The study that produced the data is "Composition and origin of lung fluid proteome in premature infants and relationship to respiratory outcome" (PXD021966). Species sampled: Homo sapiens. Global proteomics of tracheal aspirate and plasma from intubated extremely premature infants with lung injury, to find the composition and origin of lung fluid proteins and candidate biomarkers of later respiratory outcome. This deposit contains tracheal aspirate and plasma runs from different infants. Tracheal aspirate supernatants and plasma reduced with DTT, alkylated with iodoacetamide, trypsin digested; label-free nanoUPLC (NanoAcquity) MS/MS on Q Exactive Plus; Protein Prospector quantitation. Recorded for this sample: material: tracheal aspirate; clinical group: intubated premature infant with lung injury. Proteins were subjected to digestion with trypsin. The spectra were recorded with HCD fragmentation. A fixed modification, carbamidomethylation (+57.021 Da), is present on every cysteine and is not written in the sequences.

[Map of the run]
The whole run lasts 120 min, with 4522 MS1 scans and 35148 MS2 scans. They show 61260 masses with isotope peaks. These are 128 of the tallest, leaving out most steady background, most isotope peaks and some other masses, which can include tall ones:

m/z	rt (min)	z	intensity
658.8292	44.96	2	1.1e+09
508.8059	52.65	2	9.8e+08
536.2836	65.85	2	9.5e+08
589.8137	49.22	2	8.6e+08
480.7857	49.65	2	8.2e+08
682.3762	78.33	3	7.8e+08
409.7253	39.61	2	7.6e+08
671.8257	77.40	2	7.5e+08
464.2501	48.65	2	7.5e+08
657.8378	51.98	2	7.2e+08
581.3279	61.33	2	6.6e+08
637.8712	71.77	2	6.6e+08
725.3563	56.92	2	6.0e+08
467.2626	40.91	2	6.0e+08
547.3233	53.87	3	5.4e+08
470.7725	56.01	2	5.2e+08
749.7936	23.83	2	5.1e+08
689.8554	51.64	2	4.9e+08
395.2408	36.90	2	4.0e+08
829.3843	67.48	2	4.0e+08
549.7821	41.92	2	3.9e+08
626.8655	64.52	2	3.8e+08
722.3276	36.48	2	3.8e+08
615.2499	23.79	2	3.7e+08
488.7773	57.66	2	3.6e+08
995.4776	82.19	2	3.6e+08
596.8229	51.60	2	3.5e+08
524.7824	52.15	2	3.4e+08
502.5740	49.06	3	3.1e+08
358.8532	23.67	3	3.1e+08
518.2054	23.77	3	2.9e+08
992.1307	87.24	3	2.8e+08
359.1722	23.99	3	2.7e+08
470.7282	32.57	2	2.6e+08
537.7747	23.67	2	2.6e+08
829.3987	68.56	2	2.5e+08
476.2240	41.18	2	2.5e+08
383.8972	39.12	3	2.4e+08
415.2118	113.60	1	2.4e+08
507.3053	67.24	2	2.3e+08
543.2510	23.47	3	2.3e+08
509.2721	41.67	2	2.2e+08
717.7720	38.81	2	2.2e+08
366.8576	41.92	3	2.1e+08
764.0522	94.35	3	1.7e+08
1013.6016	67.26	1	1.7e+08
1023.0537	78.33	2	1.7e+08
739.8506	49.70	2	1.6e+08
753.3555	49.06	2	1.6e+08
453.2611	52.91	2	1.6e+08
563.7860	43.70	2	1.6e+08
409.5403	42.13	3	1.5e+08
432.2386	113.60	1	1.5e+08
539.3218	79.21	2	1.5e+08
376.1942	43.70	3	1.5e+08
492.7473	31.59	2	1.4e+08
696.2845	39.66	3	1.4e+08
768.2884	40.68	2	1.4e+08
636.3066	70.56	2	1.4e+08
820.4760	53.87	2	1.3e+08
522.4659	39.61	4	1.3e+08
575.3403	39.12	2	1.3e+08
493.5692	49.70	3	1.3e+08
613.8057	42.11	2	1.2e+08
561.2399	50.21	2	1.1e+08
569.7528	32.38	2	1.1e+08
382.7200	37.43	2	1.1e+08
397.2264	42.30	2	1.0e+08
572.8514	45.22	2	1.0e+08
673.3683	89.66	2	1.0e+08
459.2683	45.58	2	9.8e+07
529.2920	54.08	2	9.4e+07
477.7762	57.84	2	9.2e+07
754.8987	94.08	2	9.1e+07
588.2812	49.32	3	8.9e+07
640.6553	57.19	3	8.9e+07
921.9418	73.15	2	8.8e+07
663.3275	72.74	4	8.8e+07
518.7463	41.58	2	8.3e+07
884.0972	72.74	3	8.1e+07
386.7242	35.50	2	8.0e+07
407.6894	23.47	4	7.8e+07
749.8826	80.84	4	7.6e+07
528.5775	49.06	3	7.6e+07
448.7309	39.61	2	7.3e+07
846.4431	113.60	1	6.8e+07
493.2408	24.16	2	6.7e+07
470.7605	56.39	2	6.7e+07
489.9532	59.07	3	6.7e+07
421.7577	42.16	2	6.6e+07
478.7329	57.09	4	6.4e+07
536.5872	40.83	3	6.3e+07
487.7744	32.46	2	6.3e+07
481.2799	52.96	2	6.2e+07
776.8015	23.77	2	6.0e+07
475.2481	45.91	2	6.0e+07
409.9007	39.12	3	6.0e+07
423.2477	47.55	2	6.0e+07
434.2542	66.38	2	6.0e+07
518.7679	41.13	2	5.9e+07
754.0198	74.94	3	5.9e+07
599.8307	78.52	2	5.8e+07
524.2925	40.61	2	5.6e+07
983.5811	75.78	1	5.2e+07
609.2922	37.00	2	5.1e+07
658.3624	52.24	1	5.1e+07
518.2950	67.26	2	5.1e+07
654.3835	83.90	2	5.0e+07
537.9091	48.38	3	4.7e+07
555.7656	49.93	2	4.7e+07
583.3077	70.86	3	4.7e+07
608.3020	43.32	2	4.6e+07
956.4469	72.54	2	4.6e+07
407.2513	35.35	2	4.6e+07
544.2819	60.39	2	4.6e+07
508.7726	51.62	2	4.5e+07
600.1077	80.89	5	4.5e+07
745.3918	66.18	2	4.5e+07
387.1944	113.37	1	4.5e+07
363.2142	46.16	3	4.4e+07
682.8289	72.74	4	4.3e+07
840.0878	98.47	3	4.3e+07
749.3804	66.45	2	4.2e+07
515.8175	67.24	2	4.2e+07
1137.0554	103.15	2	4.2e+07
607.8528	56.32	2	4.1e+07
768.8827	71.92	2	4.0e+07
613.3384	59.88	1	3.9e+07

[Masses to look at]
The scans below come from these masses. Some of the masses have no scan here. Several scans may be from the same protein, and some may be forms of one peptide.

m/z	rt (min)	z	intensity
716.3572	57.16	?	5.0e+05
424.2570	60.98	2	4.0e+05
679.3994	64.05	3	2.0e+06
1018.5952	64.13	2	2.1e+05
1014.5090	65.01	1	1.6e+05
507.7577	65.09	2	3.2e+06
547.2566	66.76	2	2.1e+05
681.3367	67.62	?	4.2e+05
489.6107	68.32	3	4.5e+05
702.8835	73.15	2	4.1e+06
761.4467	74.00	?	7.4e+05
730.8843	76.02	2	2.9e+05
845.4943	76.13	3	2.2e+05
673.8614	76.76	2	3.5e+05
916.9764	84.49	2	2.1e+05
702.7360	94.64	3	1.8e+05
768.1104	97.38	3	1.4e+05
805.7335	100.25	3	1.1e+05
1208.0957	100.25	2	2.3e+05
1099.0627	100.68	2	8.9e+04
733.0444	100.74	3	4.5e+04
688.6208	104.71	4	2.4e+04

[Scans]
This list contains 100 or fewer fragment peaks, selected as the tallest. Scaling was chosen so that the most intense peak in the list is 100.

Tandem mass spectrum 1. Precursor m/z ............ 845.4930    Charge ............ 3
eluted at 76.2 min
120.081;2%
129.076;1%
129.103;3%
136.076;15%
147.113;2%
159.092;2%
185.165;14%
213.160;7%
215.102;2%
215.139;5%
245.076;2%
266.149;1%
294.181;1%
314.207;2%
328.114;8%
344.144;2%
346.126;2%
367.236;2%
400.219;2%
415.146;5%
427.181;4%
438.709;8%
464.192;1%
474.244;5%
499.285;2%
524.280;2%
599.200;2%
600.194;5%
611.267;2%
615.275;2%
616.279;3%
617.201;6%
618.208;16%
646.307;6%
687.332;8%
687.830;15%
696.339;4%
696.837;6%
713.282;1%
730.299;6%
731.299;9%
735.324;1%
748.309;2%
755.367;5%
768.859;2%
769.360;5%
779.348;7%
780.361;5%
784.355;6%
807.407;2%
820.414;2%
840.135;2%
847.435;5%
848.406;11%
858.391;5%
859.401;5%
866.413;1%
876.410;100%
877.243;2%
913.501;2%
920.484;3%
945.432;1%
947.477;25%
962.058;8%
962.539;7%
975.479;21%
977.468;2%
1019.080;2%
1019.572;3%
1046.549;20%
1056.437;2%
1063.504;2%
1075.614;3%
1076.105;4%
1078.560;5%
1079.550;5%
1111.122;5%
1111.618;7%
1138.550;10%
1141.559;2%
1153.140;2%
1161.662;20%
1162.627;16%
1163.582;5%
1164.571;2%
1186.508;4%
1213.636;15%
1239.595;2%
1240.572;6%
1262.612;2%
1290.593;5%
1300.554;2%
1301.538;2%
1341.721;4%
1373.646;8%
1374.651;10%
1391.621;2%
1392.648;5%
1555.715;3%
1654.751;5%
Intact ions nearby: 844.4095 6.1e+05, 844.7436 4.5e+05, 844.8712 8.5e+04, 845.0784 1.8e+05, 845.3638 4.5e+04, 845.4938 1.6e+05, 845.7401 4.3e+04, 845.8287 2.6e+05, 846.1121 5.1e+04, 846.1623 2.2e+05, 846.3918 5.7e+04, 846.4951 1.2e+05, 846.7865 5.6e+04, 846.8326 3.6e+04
Best candidate: VITANILQLQVKPSANDQELLVK
Match confidence: 0.90
Protein: BPI fold-containing family B member 1 (BPIFB1, Q8TDL5)
Interpreted peaks:
y1-H2O	129.103
y1	147.113
a2	185.165
b2	213.160
b3	314.207
b4-H2O	367.236
b5	499.285
y17 2+	962.058
y19 2+	1075.614
y20 2+	1111.122
y20 2+ 13C	1111.618
y21-NH3 2+	1153.140
y21 2+	1161.662
y11	1213.636
y12	1341.721

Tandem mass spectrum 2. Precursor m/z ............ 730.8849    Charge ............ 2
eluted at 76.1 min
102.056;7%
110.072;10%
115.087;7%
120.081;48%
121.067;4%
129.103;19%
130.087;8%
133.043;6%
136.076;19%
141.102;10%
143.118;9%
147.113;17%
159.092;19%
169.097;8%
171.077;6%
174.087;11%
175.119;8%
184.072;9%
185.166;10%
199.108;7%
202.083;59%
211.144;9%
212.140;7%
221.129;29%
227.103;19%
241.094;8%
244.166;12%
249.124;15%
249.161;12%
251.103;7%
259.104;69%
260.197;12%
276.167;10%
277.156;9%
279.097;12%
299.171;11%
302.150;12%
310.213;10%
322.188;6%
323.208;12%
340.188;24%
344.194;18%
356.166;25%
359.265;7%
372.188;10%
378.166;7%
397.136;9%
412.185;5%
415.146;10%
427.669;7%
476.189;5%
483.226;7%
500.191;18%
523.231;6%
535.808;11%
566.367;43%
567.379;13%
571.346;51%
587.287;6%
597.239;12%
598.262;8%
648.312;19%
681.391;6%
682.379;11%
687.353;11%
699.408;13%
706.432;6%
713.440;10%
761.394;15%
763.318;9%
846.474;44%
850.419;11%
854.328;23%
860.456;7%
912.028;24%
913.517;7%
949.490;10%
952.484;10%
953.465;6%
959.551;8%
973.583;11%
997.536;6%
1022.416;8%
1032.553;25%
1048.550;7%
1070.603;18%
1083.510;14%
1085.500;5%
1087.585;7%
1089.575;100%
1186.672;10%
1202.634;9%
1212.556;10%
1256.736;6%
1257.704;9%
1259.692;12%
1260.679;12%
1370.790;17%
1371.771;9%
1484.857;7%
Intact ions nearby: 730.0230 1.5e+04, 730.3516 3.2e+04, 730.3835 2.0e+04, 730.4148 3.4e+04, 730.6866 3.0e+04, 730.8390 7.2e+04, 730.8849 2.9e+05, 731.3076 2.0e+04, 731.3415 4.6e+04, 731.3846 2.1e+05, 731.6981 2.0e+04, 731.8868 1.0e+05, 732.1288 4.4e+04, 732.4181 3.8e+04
Best candidate: NSGIGWFQPDVLK
Match confidence: 0.99
Protein: BPI fold-containing family B member 1 (BPIFB1, Q8TDL5)
Interpreted peaks:
immonium F	120.081
y1-H2O	129.103
y1-NH3	130.087
y1	147.113
immonium W	159.092
a2	174.087
b2-H2O	184.072
b2	202.083
b3-H2O	241.094
b3	259.104
y2	260.197
a4	344.194
y3	359.265
b4	372.188
b5-NH3	412.185
y5	571.346
b6-NH3	598.262
y6-H2O	681.391
y6-NH3	682.379
y6	699.408
y7	846.474
y8	1032.553
y9	1089.575
y11	1259.692

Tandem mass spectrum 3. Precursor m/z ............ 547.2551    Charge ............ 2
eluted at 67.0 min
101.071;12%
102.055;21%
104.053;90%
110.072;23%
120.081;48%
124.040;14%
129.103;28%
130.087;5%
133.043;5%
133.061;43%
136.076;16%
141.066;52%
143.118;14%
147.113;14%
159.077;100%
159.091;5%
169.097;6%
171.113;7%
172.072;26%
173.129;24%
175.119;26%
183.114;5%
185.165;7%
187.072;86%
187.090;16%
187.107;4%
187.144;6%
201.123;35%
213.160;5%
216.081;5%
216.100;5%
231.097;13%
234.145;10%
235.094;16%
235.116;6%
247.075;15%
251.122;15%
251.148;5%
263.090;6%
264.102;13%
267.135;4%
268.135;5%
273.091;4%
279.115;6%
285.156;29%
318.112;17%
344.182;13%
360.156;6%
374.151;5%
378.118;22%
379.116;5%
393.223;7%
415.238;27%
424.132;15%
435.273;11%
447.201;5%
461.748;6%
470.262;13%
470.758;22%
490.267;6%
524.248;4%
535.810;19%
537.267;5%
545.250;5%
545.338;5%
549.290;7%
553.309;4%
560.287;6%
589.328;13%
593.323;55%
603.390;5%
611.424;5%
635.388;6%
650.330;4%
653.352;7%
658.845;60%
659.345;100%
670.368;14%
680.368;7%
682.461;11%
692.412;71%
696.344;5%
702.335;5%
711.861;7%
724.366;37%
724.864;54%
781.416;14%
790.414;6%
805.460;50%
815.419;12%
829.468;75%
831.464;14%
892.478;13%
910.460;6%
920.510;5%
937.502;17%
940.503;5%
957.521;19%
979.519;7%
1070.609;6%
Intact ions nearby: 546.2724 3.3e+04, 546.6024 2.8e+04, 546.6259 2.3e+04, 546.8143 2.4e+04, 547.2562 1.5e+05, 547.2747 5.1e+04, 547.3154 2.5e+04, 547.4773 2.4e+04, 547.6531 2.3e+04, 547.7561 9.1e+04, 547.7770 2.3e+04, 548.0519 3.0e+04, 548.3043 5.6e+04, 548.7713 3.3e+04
Best candidate: TELLNVCMN
Match confidence: 0.60
Not ruled out: other - 0.40
Protein: Folate receptor alpha (FOLR1, P15328), if the peptide is right
Interpreted peaks:
immonium E	102.055
immonium M	104.053
immonium C(cam)	133.043
y1	133.061
b2	231.097
y2-NH3	247.075
y2	264.102
b3	344.182
y3	424.132
b6-NH3	653.352

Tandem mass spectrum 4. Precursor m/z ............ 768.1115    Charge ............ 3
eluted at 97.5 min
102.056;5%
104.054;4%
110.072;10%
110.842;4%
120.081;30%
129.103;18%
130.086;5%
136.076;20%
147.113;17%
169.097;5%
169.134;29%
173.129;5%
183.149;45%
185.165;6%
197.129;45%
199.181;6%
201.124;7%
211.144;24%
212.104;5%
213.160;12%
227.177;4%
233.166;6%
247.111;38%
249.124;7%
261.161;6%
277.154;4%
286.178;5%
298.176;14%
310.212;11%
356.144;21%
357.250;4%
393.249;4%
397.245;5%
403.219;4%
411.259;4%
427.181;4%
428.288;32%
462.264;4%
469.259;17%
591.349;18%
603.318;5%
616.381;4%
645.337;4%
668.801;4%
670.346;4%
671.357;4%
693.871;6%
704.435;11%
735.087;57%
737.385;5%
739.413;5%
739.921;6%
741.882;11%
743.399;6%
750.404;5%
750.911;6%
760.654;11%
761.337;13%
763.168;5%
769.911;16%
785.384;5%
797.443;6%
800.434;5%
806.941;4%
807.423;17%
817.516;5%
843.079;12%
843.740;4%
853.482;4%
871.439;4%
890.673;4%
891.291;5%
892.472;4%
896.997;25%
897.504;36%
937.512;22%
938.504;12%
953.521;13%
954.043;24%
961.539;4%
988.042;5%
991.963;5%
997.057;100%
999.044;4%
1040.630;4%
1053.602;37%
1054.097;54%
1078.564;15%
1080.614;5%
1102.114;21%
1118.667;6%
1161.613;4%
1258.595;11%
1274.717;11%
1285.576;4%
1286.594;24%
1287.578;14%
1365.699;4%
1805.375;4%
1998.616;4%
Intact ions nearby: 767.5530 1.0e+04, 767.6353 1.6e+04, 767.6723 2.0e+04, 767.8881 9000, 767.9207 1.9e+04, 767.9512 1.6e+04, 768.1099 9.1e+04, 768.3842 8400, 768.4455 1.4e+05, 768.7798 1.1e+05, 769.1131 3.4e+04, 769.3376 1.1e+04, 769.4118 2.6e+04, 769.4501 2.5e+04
Best candidate: VPISLSIDRLEFDLLYPAIK
Match confidence: 0.99
Protein: BPI fold-containing family B member 1 (BPIFB1, Q8TDL5)
Interpreted peaks:
immonium E	102.056
immonium F	120.081
y1-H2O	129.103
y1-NH3	130.086
immonium Y	136.076
y1	147.113
a2	169.134
b2	197.129
PIS internal	298.176
b3	310.212
b4	397.245
y4-NH3	411.259
y4	428.288
y5	591.349
y6	704.435
y19 3+	735.087
y12 2+	739.413
y12 2+ 13C	739.921
b13 2+	743.399
y7	817.516
y14 2+	853.482
y15 2+	896.997
y15 2+ 13C	897.504
y17-H2O 2+	988.042
y17 2+	997.057
y18 2+	1053.602
y18 2+ 13C	1054.097
y19 2+	1102.114

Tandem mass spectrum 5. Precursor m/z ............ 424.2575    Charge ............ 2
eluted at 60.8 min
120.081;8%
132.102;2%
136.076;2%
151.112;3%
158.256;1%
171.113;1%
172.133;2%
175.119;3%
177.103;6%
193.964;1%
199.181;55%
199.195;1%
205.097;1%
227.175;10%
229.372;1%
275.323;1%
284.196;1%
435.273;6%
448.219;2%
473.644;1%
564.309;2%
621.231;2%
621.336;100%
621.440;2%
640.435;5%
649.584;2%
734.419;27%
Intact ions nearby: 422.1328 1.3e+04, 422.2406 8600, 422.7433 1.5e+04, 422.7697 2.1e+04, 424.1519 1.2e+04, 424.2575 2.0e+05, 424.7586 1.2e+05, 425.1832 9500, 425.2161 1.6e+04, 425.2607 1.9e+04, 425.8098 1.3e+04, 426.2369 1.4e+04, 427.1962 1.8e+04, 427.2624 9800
Best candidate: LLGEFLR
Match confidence: 0.98
Protein: Gastricsin (PGC, P20142)
Interpreted peaks:
immonium F	120.081
LG internal	171.113
y1	175.119
a2	199.181
b2	227.175
b3	284.196
y3	435.273
y4	564.309
y5	621.336
y6	734.419

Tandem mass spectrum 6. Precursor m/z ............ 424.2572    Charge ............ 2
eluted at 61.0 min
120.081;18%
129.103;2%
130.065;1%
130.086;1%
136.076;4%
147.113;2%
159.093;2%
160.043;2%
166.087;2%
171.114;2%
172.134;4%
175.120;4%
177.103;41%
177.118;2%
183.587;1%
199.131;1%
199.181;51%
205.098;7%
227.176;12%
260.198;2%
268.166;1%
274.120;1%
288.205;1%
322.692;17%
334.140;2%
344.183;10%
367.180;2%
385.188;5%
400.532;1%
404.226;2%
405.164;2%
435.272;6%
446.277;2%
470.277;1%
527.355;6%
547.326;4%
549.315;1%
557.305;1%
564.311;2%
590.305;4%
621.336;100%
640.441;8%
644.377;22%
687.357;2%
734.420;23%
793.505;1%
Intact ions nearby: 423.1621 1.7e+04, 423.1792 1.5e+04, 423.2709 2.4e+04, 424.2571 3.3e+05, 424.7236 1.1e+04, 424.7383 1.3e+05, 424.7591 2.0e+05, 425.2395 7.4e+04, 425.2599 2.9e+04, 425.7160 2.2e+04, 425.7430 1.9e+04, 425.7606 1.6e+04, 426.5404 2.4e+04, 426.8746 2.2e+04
Same precursor as scan 5 and at about the same time. Recurring here: that scan's b2, y1, y3, y4, y5 and y6.
Best candidate: LLGEFLR
Match confidence: 0.99
Protein: Gastricsin (PGC, P20142)
Interpreted peaks:
immonium F	120.081
LG internal	171.114
y1	175.120
a2	199.181
b2	227.176
y2	288.205
GEF internal	334.140
y3	435.272
y4	564.311
y5	621.336
y6	734.420

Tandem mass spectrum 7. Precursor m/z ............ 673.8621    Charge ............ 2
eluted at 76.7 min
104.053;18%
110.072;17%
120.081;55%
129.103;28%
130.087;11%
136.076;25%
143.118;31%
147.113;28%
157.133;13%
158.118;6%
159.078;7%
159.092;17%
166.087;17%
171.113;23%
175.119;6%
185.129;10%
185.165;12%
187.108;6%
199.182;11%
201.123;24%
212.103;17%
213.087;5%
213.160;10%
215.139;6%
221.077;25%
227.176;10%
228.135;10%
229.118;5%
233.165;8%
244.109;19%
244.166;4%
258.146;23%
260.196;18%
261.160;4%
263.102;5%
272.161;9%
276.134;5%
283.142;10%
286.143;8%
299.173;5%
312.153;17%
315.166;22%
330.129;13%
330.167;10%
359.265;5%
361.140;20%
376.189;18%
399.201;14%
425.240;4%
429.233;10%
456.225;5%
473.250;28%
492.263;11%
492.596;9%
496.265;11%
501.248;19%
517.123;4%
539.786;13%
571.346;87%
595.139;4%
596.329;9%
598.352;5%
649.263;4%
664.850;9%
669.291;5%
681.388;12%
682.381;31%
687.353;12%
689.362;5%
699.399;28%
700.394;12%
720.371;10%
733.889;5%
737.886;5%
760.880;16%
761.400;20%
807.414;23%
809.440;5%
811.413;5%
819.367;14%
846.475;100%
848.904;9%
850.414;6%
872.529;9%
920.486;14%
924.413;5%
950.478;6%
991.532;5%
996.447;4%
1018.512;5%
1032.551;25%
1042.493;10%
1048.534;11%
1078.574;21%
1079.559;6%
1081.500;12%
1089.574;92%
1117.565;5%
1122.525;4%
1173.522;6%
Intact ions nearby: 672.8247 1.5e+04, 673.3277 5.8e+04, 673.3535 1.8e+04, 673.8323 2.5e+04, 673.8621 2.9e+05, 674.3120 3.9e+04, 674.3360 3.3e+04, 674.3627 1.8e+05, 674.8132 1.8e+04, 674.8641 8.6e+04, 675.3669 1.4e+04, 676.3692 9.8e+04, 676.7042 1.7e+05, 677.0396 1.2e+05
Relative to scan 2, the neutral mass is about 114.05 Da lighter. The peaks in common include that scan's y1, y2, y3, y5, y6, y7, y8 and y9. Shifted by that mass: scan 2's b4 to 258.146 (b3 here).
Best candidate: SGIGWFQPDVLK
Match confidence: 0.99
Protein: BPI fold-containing family B member 1 (BPIFB1, Q8TDL5)
Interpreted peaks:
immonium F	120.081
y1-H2O	129.103
y1-NH3	130.087
y1	147.113
immonium W	159.092
GIG internal	228.135
b3	258.146
y2	260.196
PDV internal	312.153
b4	315.166
y3	359.265
PDVL internal	425.240
a5	473.250
b5	501.248
y5	571.346
p-H2O 2+	664.850
y6-H2O	681.388
y6-NH3	682.381
y6	699.399
y7	846.475
y8	1032.551
y9	1089.574

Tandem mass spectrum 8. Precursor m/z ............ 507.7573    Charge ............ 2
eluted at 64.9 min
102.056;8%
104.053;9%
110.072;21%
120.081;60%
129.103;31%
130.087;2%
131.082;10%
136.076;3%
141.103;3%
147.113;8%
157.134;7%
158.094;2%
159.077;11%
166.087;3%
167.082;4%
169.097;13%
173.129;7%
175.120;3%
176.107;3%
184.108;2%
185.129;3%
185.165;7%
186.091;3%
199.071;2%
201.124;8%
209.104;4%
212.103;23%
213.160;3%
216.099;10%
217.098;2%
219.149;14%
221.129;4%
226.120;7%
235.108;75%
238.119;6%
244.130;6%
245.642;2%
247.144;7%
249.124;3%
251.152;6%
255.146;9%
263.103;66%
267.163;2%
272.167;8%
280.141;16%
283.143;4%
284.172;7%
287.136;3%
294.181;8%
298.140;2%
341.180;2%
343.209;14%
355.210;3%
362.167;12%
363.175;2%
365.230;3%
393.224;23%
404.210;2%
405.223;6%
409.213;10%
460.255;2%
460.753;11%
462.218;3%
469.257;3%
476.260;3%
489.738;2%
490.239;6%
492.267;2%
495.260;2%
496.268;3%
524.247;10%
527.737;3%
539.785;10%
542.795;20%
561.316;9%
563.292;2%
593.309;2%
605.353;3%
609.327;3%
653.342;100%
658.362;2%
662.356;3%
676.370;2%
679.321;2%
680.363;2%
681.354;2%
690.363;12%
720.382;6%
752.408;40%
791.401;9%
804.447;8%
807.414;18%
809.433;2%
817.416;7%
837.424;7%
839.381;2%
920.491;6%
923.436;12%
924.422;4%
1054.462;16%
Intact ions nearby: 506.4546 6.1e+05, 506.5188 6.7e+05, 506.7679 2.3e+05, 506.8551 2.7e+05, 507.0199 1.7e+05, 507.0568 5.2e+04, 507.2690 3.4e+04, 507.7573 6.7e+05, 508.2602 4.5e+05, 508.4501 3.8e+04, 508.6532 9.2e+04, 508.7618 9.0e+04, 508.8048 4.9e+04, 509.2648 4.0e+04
Best candidate: DFVFYAPR
Match confidence: 0.95
Protein: Ezrin (EZR, P15311) (or a close relative)
Interpreted peaks:
immonium F	120.081
immonium Y	136.076
AP-CO internal	141.103
y1-NH3	158.094
AP internal	169.097
y1	175.120
FV-CO internal	219.149
a2	235.108
FV internal	247.144
y2-NH3	255.146
b2	263.103
y3	343.209
b3	362.167
y5	653.342
y6	752.408

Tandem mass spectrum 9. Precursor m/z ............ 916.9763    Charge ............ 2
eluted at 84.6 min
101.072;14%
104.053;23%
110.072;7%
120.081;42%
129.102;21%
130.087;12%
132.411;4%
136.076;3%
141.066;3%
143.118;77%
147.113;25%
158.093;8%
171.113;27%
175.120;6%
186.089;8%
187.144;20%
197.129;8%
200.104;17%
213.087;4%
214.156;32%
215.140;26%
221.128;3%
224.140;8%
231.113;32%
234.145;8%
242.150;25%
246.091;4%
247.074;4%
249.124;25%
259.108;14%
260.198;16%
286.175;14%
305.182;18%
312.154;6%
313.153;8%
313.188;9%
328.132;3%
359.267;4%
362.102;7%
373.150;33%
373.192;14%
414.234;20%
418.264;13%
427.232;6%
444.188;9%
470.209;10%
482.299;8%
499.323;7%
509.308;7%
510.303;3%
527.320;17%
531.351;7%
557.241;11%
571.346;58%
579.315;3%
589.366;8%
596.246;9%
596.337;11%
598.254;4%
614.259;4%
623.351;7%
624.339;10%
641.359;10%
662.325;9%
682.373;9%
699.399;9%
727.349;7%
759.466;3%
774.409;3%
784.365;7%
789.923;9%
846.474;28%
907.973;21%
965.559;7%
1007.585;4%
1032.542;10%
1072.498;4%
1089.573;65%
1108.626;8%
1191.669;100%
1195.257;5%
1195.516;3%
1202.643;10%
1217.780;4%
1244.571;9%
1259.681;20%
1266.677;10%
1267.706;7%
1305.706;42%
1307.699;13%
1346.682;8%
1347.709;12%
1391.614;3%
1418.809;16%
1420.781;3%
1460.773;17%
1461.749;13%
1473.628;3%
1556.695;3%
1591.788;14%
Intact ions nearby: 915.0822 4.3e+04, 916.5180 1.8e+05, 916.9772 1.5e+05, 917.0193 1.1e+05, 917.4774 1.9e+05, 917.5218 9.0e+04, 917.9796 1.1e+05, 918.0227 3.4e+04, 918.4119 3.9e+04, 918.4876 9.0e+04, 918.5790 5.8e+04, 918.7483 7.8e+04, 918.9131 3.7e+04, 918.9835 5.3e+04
Compared with scan 2, this peptide measures about 372.18 Da heavier. Recurring here: scan 2's y2, y3, y5, y6, y7, y8, y9 and y11.
Best candidate: QLMNSGIGWFQPDVLK
Match confidence: 0.99
Protein: BPI fold-containing family B member 1 (BPIFB1, Q8TDL5)
Interpreted peaks:
a1	101.072
immonium M	104.053
immonium F	120.081
y1-H2O	129.102
y1-NH3	130.087
y1	147.113
a2	214.156
b2-H2O	224.140
b2	242.150
y2	260.198
PDV internal	312.154
y3	359.267
b3	373.192
b4-NH3	470.209
b5-NH3	557.241
y5	571.346
b6-NH3	614.259
y6-NH3	682.373
y6	699.399
b7-NH3	727.349
b8-NH3	784.365
y7	846.474
p-H2O 2+	907.973
y8	1032.542
y9	1089.573
y10	1202.643
b11-H2O	1244.571
y11	1259.681
y13	1460.773
y14	1591.788

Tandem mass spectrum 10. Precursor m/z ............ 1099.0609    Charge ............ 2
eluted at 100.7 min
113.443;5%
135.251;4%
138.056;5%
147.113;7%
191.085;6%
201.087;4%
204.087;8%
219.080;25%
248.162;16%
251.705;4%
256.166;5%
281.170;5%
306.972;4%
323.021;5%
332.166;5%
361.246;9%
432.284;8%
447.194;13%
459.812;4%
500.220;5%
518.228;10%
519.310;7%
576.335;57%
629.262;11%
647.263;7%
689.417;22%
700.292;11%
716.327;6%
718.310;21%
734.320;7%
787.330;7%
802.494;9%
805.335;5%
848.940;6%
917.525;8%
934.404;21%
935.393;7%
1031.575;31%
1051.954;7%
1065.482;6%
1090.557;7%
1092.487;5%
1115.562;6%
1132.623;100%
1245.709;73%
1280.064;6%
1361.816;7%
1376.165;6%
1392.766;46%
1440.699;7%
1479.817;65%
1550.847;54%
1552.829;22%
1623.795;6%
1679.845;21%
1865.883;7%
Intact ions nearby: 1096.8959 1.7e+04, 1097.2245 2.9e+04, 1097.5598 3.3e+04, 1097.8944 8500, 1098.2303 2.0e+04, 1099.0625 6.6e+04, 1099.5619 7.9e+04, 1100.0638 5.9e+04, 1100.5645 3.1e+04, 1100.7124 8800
Best candidate: SMLDAEASFITNDLLGSALTK
Match confidence: 0.99
Protein: Inter-alpha-trypsin inhibitor heavy chain H3 (ITIH3, Q06033)
Interpreted peaks:
y1	147.113
a2	191.085
AE internal	201.087
b2	219.080
y2	248.162
b3	332.166
y3	361.246
y4	432.284
b4	447.194
b5-H2O	500.220
b5	518.228
y5	519.310
y6	576.335
b6-H2O	629.262
b6	647.263
y7	689.417
b7-H2O	700.292
b7	718.310
b8-H2O	787.330
y8	802.494
b8	805.335
y9	917.525
b9-H2O	934.404
y10	1031.575
b10	1065.482
p-NH3 2+	1090.557
y11	1132.623
y12	1245.709
y13	1392.766
y14	1479.817
y15	1550.847

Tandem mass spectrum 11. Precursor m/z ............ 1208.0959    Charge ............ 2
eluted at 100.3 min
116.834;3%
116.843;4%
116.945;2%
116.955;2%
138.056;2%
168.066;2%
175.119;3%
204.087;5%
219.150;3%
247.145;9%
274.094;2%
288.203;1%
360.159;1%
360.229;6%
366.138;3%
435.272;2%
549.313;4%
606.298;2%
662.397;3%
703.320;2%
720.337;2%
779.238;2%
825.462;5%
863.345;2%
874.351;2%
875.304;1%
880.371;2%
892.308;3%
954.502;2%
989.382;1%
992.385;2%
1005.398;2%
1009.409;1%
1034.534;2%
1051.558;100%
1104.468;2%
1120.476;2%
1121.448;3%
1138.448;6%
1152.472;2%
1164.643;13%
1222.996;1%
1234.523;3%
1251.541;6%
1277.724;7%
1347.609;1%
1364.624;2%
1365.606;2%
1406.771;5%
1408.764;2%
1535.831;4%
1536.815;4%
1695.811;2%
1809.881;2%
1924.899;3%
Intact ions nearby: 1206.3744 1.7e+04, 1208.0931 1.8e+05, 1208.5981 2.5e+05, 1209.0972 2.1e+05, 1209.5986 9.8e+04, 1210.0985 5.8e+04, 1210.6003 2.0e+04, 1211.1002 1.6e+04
Best candidate: VFIMDNCEELIPEYLNFIR
Match confidence: 0.99
Protein: Heat shock protein HSP 90-alpha (HSP90AA1, P07900)
Interpreted peaks:
y1	175.119
a2	219.150
b2	247.145
y2	288.203
IMD internal	360.159
b3	360.229
y3	435.272
y4	549.313
b5	606.298
y5	662.397
b6-NH3	703.320
b6	720.337
y6	825.462
b7-NH3	863.345
b7	880.371
y7	954.502
b8-NH3	992.385
b8	1009.409
y8-NH3	1034.534
y8	1051.558
b9	1138.448
y9	1164.643
b10-NH3	1234.523
b10	1251.541
y10	1277.724
b11-NH3	1347.609
b11	1364.624
y11	1406.771
y12	1535.831
y14	1809.881
y15	1924.899

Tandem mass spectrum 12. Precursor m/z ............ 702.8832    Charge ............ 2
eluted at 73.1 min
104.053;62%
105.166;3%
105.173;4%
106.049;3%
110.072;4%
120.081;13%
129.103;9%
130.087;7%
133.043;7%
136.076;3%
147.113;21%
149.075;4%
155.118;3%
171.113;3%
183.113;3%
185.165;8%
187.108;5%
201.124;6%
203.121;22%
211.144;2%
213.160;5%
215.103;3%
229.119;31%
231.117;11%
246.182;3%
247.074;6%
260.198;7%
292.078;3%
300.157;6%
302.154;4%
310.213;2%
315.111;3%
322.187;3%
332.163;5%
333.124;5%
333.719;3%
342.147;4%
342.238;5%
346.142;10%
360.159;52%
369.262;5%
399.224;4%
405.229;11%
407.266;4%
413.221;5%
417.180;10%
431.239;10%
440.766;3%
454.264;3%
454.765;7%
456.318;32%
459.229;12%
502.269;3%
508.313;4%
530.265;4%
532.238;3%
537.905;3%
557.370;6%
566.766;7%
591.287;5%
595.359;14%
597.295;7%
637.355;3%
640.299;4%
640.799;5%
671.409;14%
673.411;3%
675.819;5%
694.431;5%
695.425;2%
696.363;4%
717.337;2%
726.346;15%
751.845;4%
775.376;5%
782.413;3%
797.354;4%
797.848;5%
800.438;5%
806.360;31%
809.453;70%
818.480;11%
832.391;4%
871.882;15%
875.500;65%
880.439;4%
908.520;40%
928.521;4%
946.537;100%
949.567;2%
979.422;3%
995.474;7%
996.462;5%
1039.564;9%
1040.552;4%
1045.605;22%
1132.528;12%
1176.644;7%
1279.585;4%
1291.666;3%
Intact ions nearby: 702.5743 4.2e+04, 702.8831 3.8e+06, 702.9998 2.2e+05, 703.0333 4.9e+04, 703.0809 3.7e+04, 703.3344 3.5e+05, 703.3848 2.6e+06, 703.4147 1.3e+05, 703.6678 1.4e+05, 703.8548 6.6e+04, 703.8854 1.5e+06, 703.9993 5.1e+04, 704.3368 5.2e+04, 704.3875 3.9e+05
Best candidate: LDMVAGFNTPLVK
Match confidence: 0.99
Protein: BPI fold-containing family B member 1 (BPIFB1, Q8TDL5)
Interpreted peaks:
immonium M	104.053
immonium F	120.081
y1-H2O	129.103
y1-NH3	130.087
y1	147.113
VA internal	171.113
LV-CO internal	185.165
a2	201.124
MV-CO internal	203.121
PL internal	211.144
LV internal	213.160
b2	229.119
MV internal	231.117
y2	246.182
DM internal	247.074
MVA internal	302.154
PLV internal	310.213
a3	332.163
b3-H2O	342.147
y3-NH3	342.238
DMV internal	346.142
b3	360.159
DMVA internal	417.180
y4	456.318
b4	459.229
a5	502.269
b5	530.265
y5	557.370
y6	671.409
y7	818.480
y8	875.500
y9-H2O	928.521
y9	946.537
y10	1045.605
y11	1176.644
y12	1291.666

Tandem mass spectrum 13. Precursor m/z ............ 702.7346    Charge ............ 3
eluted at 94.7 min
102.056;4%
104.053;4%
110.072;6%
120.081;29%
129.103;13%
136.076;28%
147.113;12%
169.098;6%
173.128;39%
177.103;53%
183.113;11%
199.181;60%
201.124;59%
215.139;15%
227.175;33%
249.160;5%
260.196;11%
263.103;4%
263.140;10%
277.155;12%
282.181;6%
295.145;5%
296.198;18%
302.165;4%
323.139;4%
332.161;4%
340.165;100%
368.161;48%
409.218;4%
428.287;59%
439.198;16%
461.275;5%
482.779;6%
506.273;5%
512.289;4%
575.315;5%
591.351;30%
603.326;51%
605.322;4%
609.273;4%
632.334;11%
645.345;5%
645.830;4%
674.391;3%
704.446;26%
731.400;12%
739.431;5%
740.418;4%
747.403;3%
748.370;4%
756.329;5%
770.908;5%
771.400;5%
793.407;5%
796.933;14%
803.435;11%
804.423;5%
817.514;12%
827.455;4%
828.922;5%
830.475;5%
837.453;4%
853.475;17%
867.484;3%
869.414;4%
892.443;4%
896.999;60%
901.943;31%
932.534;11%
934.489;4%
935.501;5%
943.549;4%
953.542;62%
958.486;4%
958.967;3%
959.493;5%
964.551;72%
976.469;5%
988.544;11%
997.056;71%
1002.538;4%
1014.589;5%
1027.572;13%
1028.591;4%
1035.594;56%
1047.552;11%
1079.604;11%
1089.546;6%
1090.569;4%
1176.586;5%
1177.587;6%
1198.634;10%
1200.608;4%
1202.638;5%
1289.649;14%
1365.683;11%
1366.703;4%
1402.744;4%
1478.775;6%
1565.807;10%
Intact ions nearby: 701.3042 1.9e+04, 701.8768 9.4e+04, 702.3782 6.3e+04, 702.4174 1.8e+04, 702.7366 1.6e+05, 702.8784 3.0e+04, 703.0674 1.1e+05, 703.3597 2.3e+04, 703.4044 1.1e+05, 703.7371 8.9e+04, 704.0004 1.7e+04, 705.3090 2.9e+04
Against scan 4, this peptide measures about 196.13 Da lighter. Recurring here: scan 4's y4, y5, y6, y7, y12 2+, y14 2+, y15 2+ and y17 2+. Moved by the same mass, divided by the ion's charge: scan 4's b13 2+ to 645.345 (b11 2+ here).
Best candidate: ISLSIDRLEFDLLYPAIK
Match confidence: 0.99
Protein: BPI fold-containing family B member 1 (BPIFB1, Q8TDL5)
Interpreted peaks:
immonium E	102.056
immonium F	120.081
y1-H2O	129.103
immonium Y	136.076
y1	147.113
PA internal	169.098
a2	173.128
b2-H2O	183.113
LL-CO internal	199.181
b2	201.124
LL internal	227.175
LY-CO internal	249.160
y2	260.196
FD internal	263.103
LY internal	277.155
PAI internal	282.181
b3-H2O	296.198
YPA internal	332.161
y4	428.287
y5	591.351
b11 2+	645.345
y6	704.446
y12 2+	739.431
y13 2+	796.933
y7	817.514
y14 2+	853.475
y15 2+	896.999
y8	932.534
y16 2+	953.542
y17-NH3 2+	988.544
y17 2+	997.056
b9	1027.572
y9	1079.604
b11	1289.649
b12	1402.744

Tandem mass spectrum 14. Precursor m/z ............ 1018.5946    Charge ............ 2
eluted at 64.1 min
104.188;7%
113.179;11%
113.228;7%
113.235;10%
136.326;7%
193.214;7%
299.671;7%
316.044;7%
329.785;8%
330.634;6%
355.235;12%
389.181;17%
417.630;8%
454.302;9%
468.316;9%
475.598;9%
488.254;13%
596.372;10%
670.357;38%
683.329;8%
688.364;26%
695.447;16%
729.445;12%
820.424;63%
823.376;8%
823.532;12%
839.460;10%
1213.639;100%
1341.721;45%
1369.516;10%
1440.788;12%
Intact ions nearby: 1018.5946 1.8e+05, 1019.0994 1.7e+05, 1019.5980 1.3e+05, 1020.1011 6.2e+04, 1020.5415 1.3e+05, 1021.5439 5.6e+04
Best candidate: ILQLQVKPSANDQELLVK
Match confidence: 0.90
Protein: BPI fold-containing family B member 1 (BPIFB1, Q8TDL5)
Interpreted peaks:
b3	355.235
b4	468.316
b5	596.372
b6	695.447
y6	729.445
b7	823.532
b15 2+	839.460
y11	1213.639
y12	1341.721
y13	1440.788

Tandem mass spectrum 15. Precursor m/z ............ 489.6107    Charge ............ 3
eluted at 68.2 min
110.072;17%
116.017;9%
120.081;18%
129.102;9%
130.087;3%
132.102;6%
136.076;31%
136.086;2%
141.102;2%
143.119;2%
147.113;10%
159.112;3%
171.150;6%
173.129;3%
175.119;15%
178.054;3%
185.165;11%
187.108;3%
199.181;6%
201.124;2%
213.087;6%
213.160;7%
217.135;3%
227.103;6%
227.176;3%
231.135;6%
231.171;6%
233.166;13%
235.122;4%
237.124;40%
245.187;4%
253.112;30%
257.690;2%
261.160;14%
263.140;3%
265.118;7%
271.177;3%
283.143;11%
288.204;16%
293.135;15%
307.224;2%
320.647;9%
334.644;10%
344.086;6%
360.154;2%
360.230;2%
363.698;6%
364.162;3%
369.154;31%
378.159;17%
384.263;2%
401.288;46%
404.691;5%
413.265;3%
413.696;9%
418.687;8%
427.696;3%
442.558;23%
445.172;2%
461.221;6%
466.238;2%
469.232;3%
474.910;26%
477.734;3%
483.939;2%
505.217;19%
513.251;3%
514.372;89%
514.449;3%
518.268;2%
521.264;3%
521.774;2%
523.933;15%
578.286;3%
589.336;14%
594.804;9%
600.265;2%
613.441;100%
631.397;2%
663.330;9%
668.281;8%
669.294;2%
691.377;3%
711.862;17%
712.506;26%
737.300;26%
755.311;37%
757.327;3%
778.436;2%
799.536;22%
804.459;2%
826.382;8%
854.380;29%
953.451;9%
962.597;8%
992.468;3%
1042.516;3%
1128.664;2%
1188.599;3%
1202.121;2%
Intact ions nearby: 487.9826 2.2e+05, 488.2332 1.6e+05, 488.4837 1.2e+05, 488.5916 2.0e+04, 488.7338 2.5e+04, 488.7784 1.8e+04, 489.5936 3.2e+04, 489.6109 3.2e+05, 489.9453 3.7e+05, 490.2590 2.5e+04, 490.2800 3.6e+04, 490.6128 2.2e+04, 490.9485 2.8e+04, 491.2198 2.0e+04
Best candidate: FLSQMAFQILLR
Match confidence: 0.60
Not ruled out: other - 0.40
Protein: Dynein axonemal heavy chain 11 (DNAH11, Q96DT5), if the peptide is right
Interpreted peaks:
immonium F	120.081
y1	175.119
a2	233.166
y4 2+	257.690
b2	261.160
y2-NH3	271.177
y2	288.204
y3-NH3	384.263
y3	401.288
p-NH3 3+	483.939
y4	514.372
b8	953.451

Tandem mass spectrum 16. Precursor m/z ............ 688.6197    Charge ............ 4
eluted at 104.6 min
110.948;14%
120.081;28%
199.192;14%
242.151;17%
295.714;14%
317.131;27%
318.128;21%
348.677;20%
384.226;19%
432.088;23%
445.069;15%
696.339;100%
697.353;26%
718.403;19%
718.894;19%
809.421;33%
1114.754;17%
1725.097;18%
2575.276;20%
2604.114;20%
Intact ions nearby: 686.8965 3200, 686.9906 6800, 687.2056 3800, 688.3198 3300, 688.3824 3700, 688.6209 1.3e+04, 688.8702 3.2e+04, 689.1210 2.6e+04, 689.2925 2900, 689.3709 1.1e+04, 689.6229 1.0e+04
Best candidate: AAVAAVLSPEEFMVLLDSVLPESAHR
Match confidence: 0.60
Not ruled out: other - 0.40
Protein: BPI fold-containing family B member 1 (BPIFB1, Q8TDL5), if the peptide is right
Interpreted peaks:
immonium F	120.081
b3	242.151
y6 2+	348.677
b5	384.226
y13 2+	718.403

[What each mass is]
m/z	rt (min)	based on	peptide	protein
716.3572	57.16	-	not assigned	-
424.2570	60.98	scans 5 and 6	LLGEFLR	PGC
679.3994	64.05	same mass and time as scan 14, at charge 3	ILQLQVKPSANDQELLVK	BPIFB1
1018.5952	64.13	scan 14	ILQLQVKPSANDQELLVK	BPIFB1
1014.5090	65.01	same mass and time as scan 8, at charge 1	DFVFYAPR	EZR (or a close relative)
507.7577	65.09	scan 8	DFVFYAPR	EZR (or a close relative)
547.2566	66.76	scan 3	TELLNVCMN (uncertain)	FOLR1, if the peptide is right
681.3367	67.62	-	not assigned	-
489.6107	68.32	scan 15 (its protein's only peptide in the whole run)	FLSQMAFQILLR (uncertain)	DNAH11, if the peptide is right (rests on one peptide)
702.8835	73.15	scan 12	LDMVAGFNTPLVK	BPIFB1
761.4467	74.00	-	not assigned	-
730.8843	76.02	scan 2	NSGIGWFQPDVLK	BPIFB1
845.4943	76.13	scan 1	VITANILQLQVKPSANDQELLVK	BPIFB1
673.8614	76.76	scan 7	SGIGWFQPDVLK	BPIFB1
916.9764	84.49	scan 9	QLMNSGIGWFQPDVLK	BPIFB1
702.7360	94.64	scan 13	ISLSIDRLEFDLLYPAIK	BPIFB1
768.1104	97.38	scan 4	VPISLSIDRLEFDLLYPAIK	BPIFB1
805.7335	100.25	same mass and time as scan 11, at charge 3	VFIMDNCEELIPEYLNFIR	HSP90AA1
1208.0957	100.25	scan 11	VFIMDNCEELIPEYLNFIR	HSP90AA1
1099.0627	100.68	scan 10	SMLDAEASFITNDLLGSALTK	ITIH3
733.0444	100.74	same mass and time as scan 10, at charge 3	SMLDAEASFITNDLLGSALTK	ITIH3
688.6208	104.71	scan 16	AAVAAVLSPEEFMVLLDSVLPESAHR (uncertain)	BPIFB1, if the peptide is right

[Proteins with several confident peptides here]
- Scans 1, 2, 4, 7, 9, 12, 13 and 14: 8 peptides of BPI fold-containing family B member 1 (BPIFB1, Q8TDL5). These scans cover residues 89-111, 114-126, 221-240 and 408-423 of its 484 residues. Scan 16 may belong here too.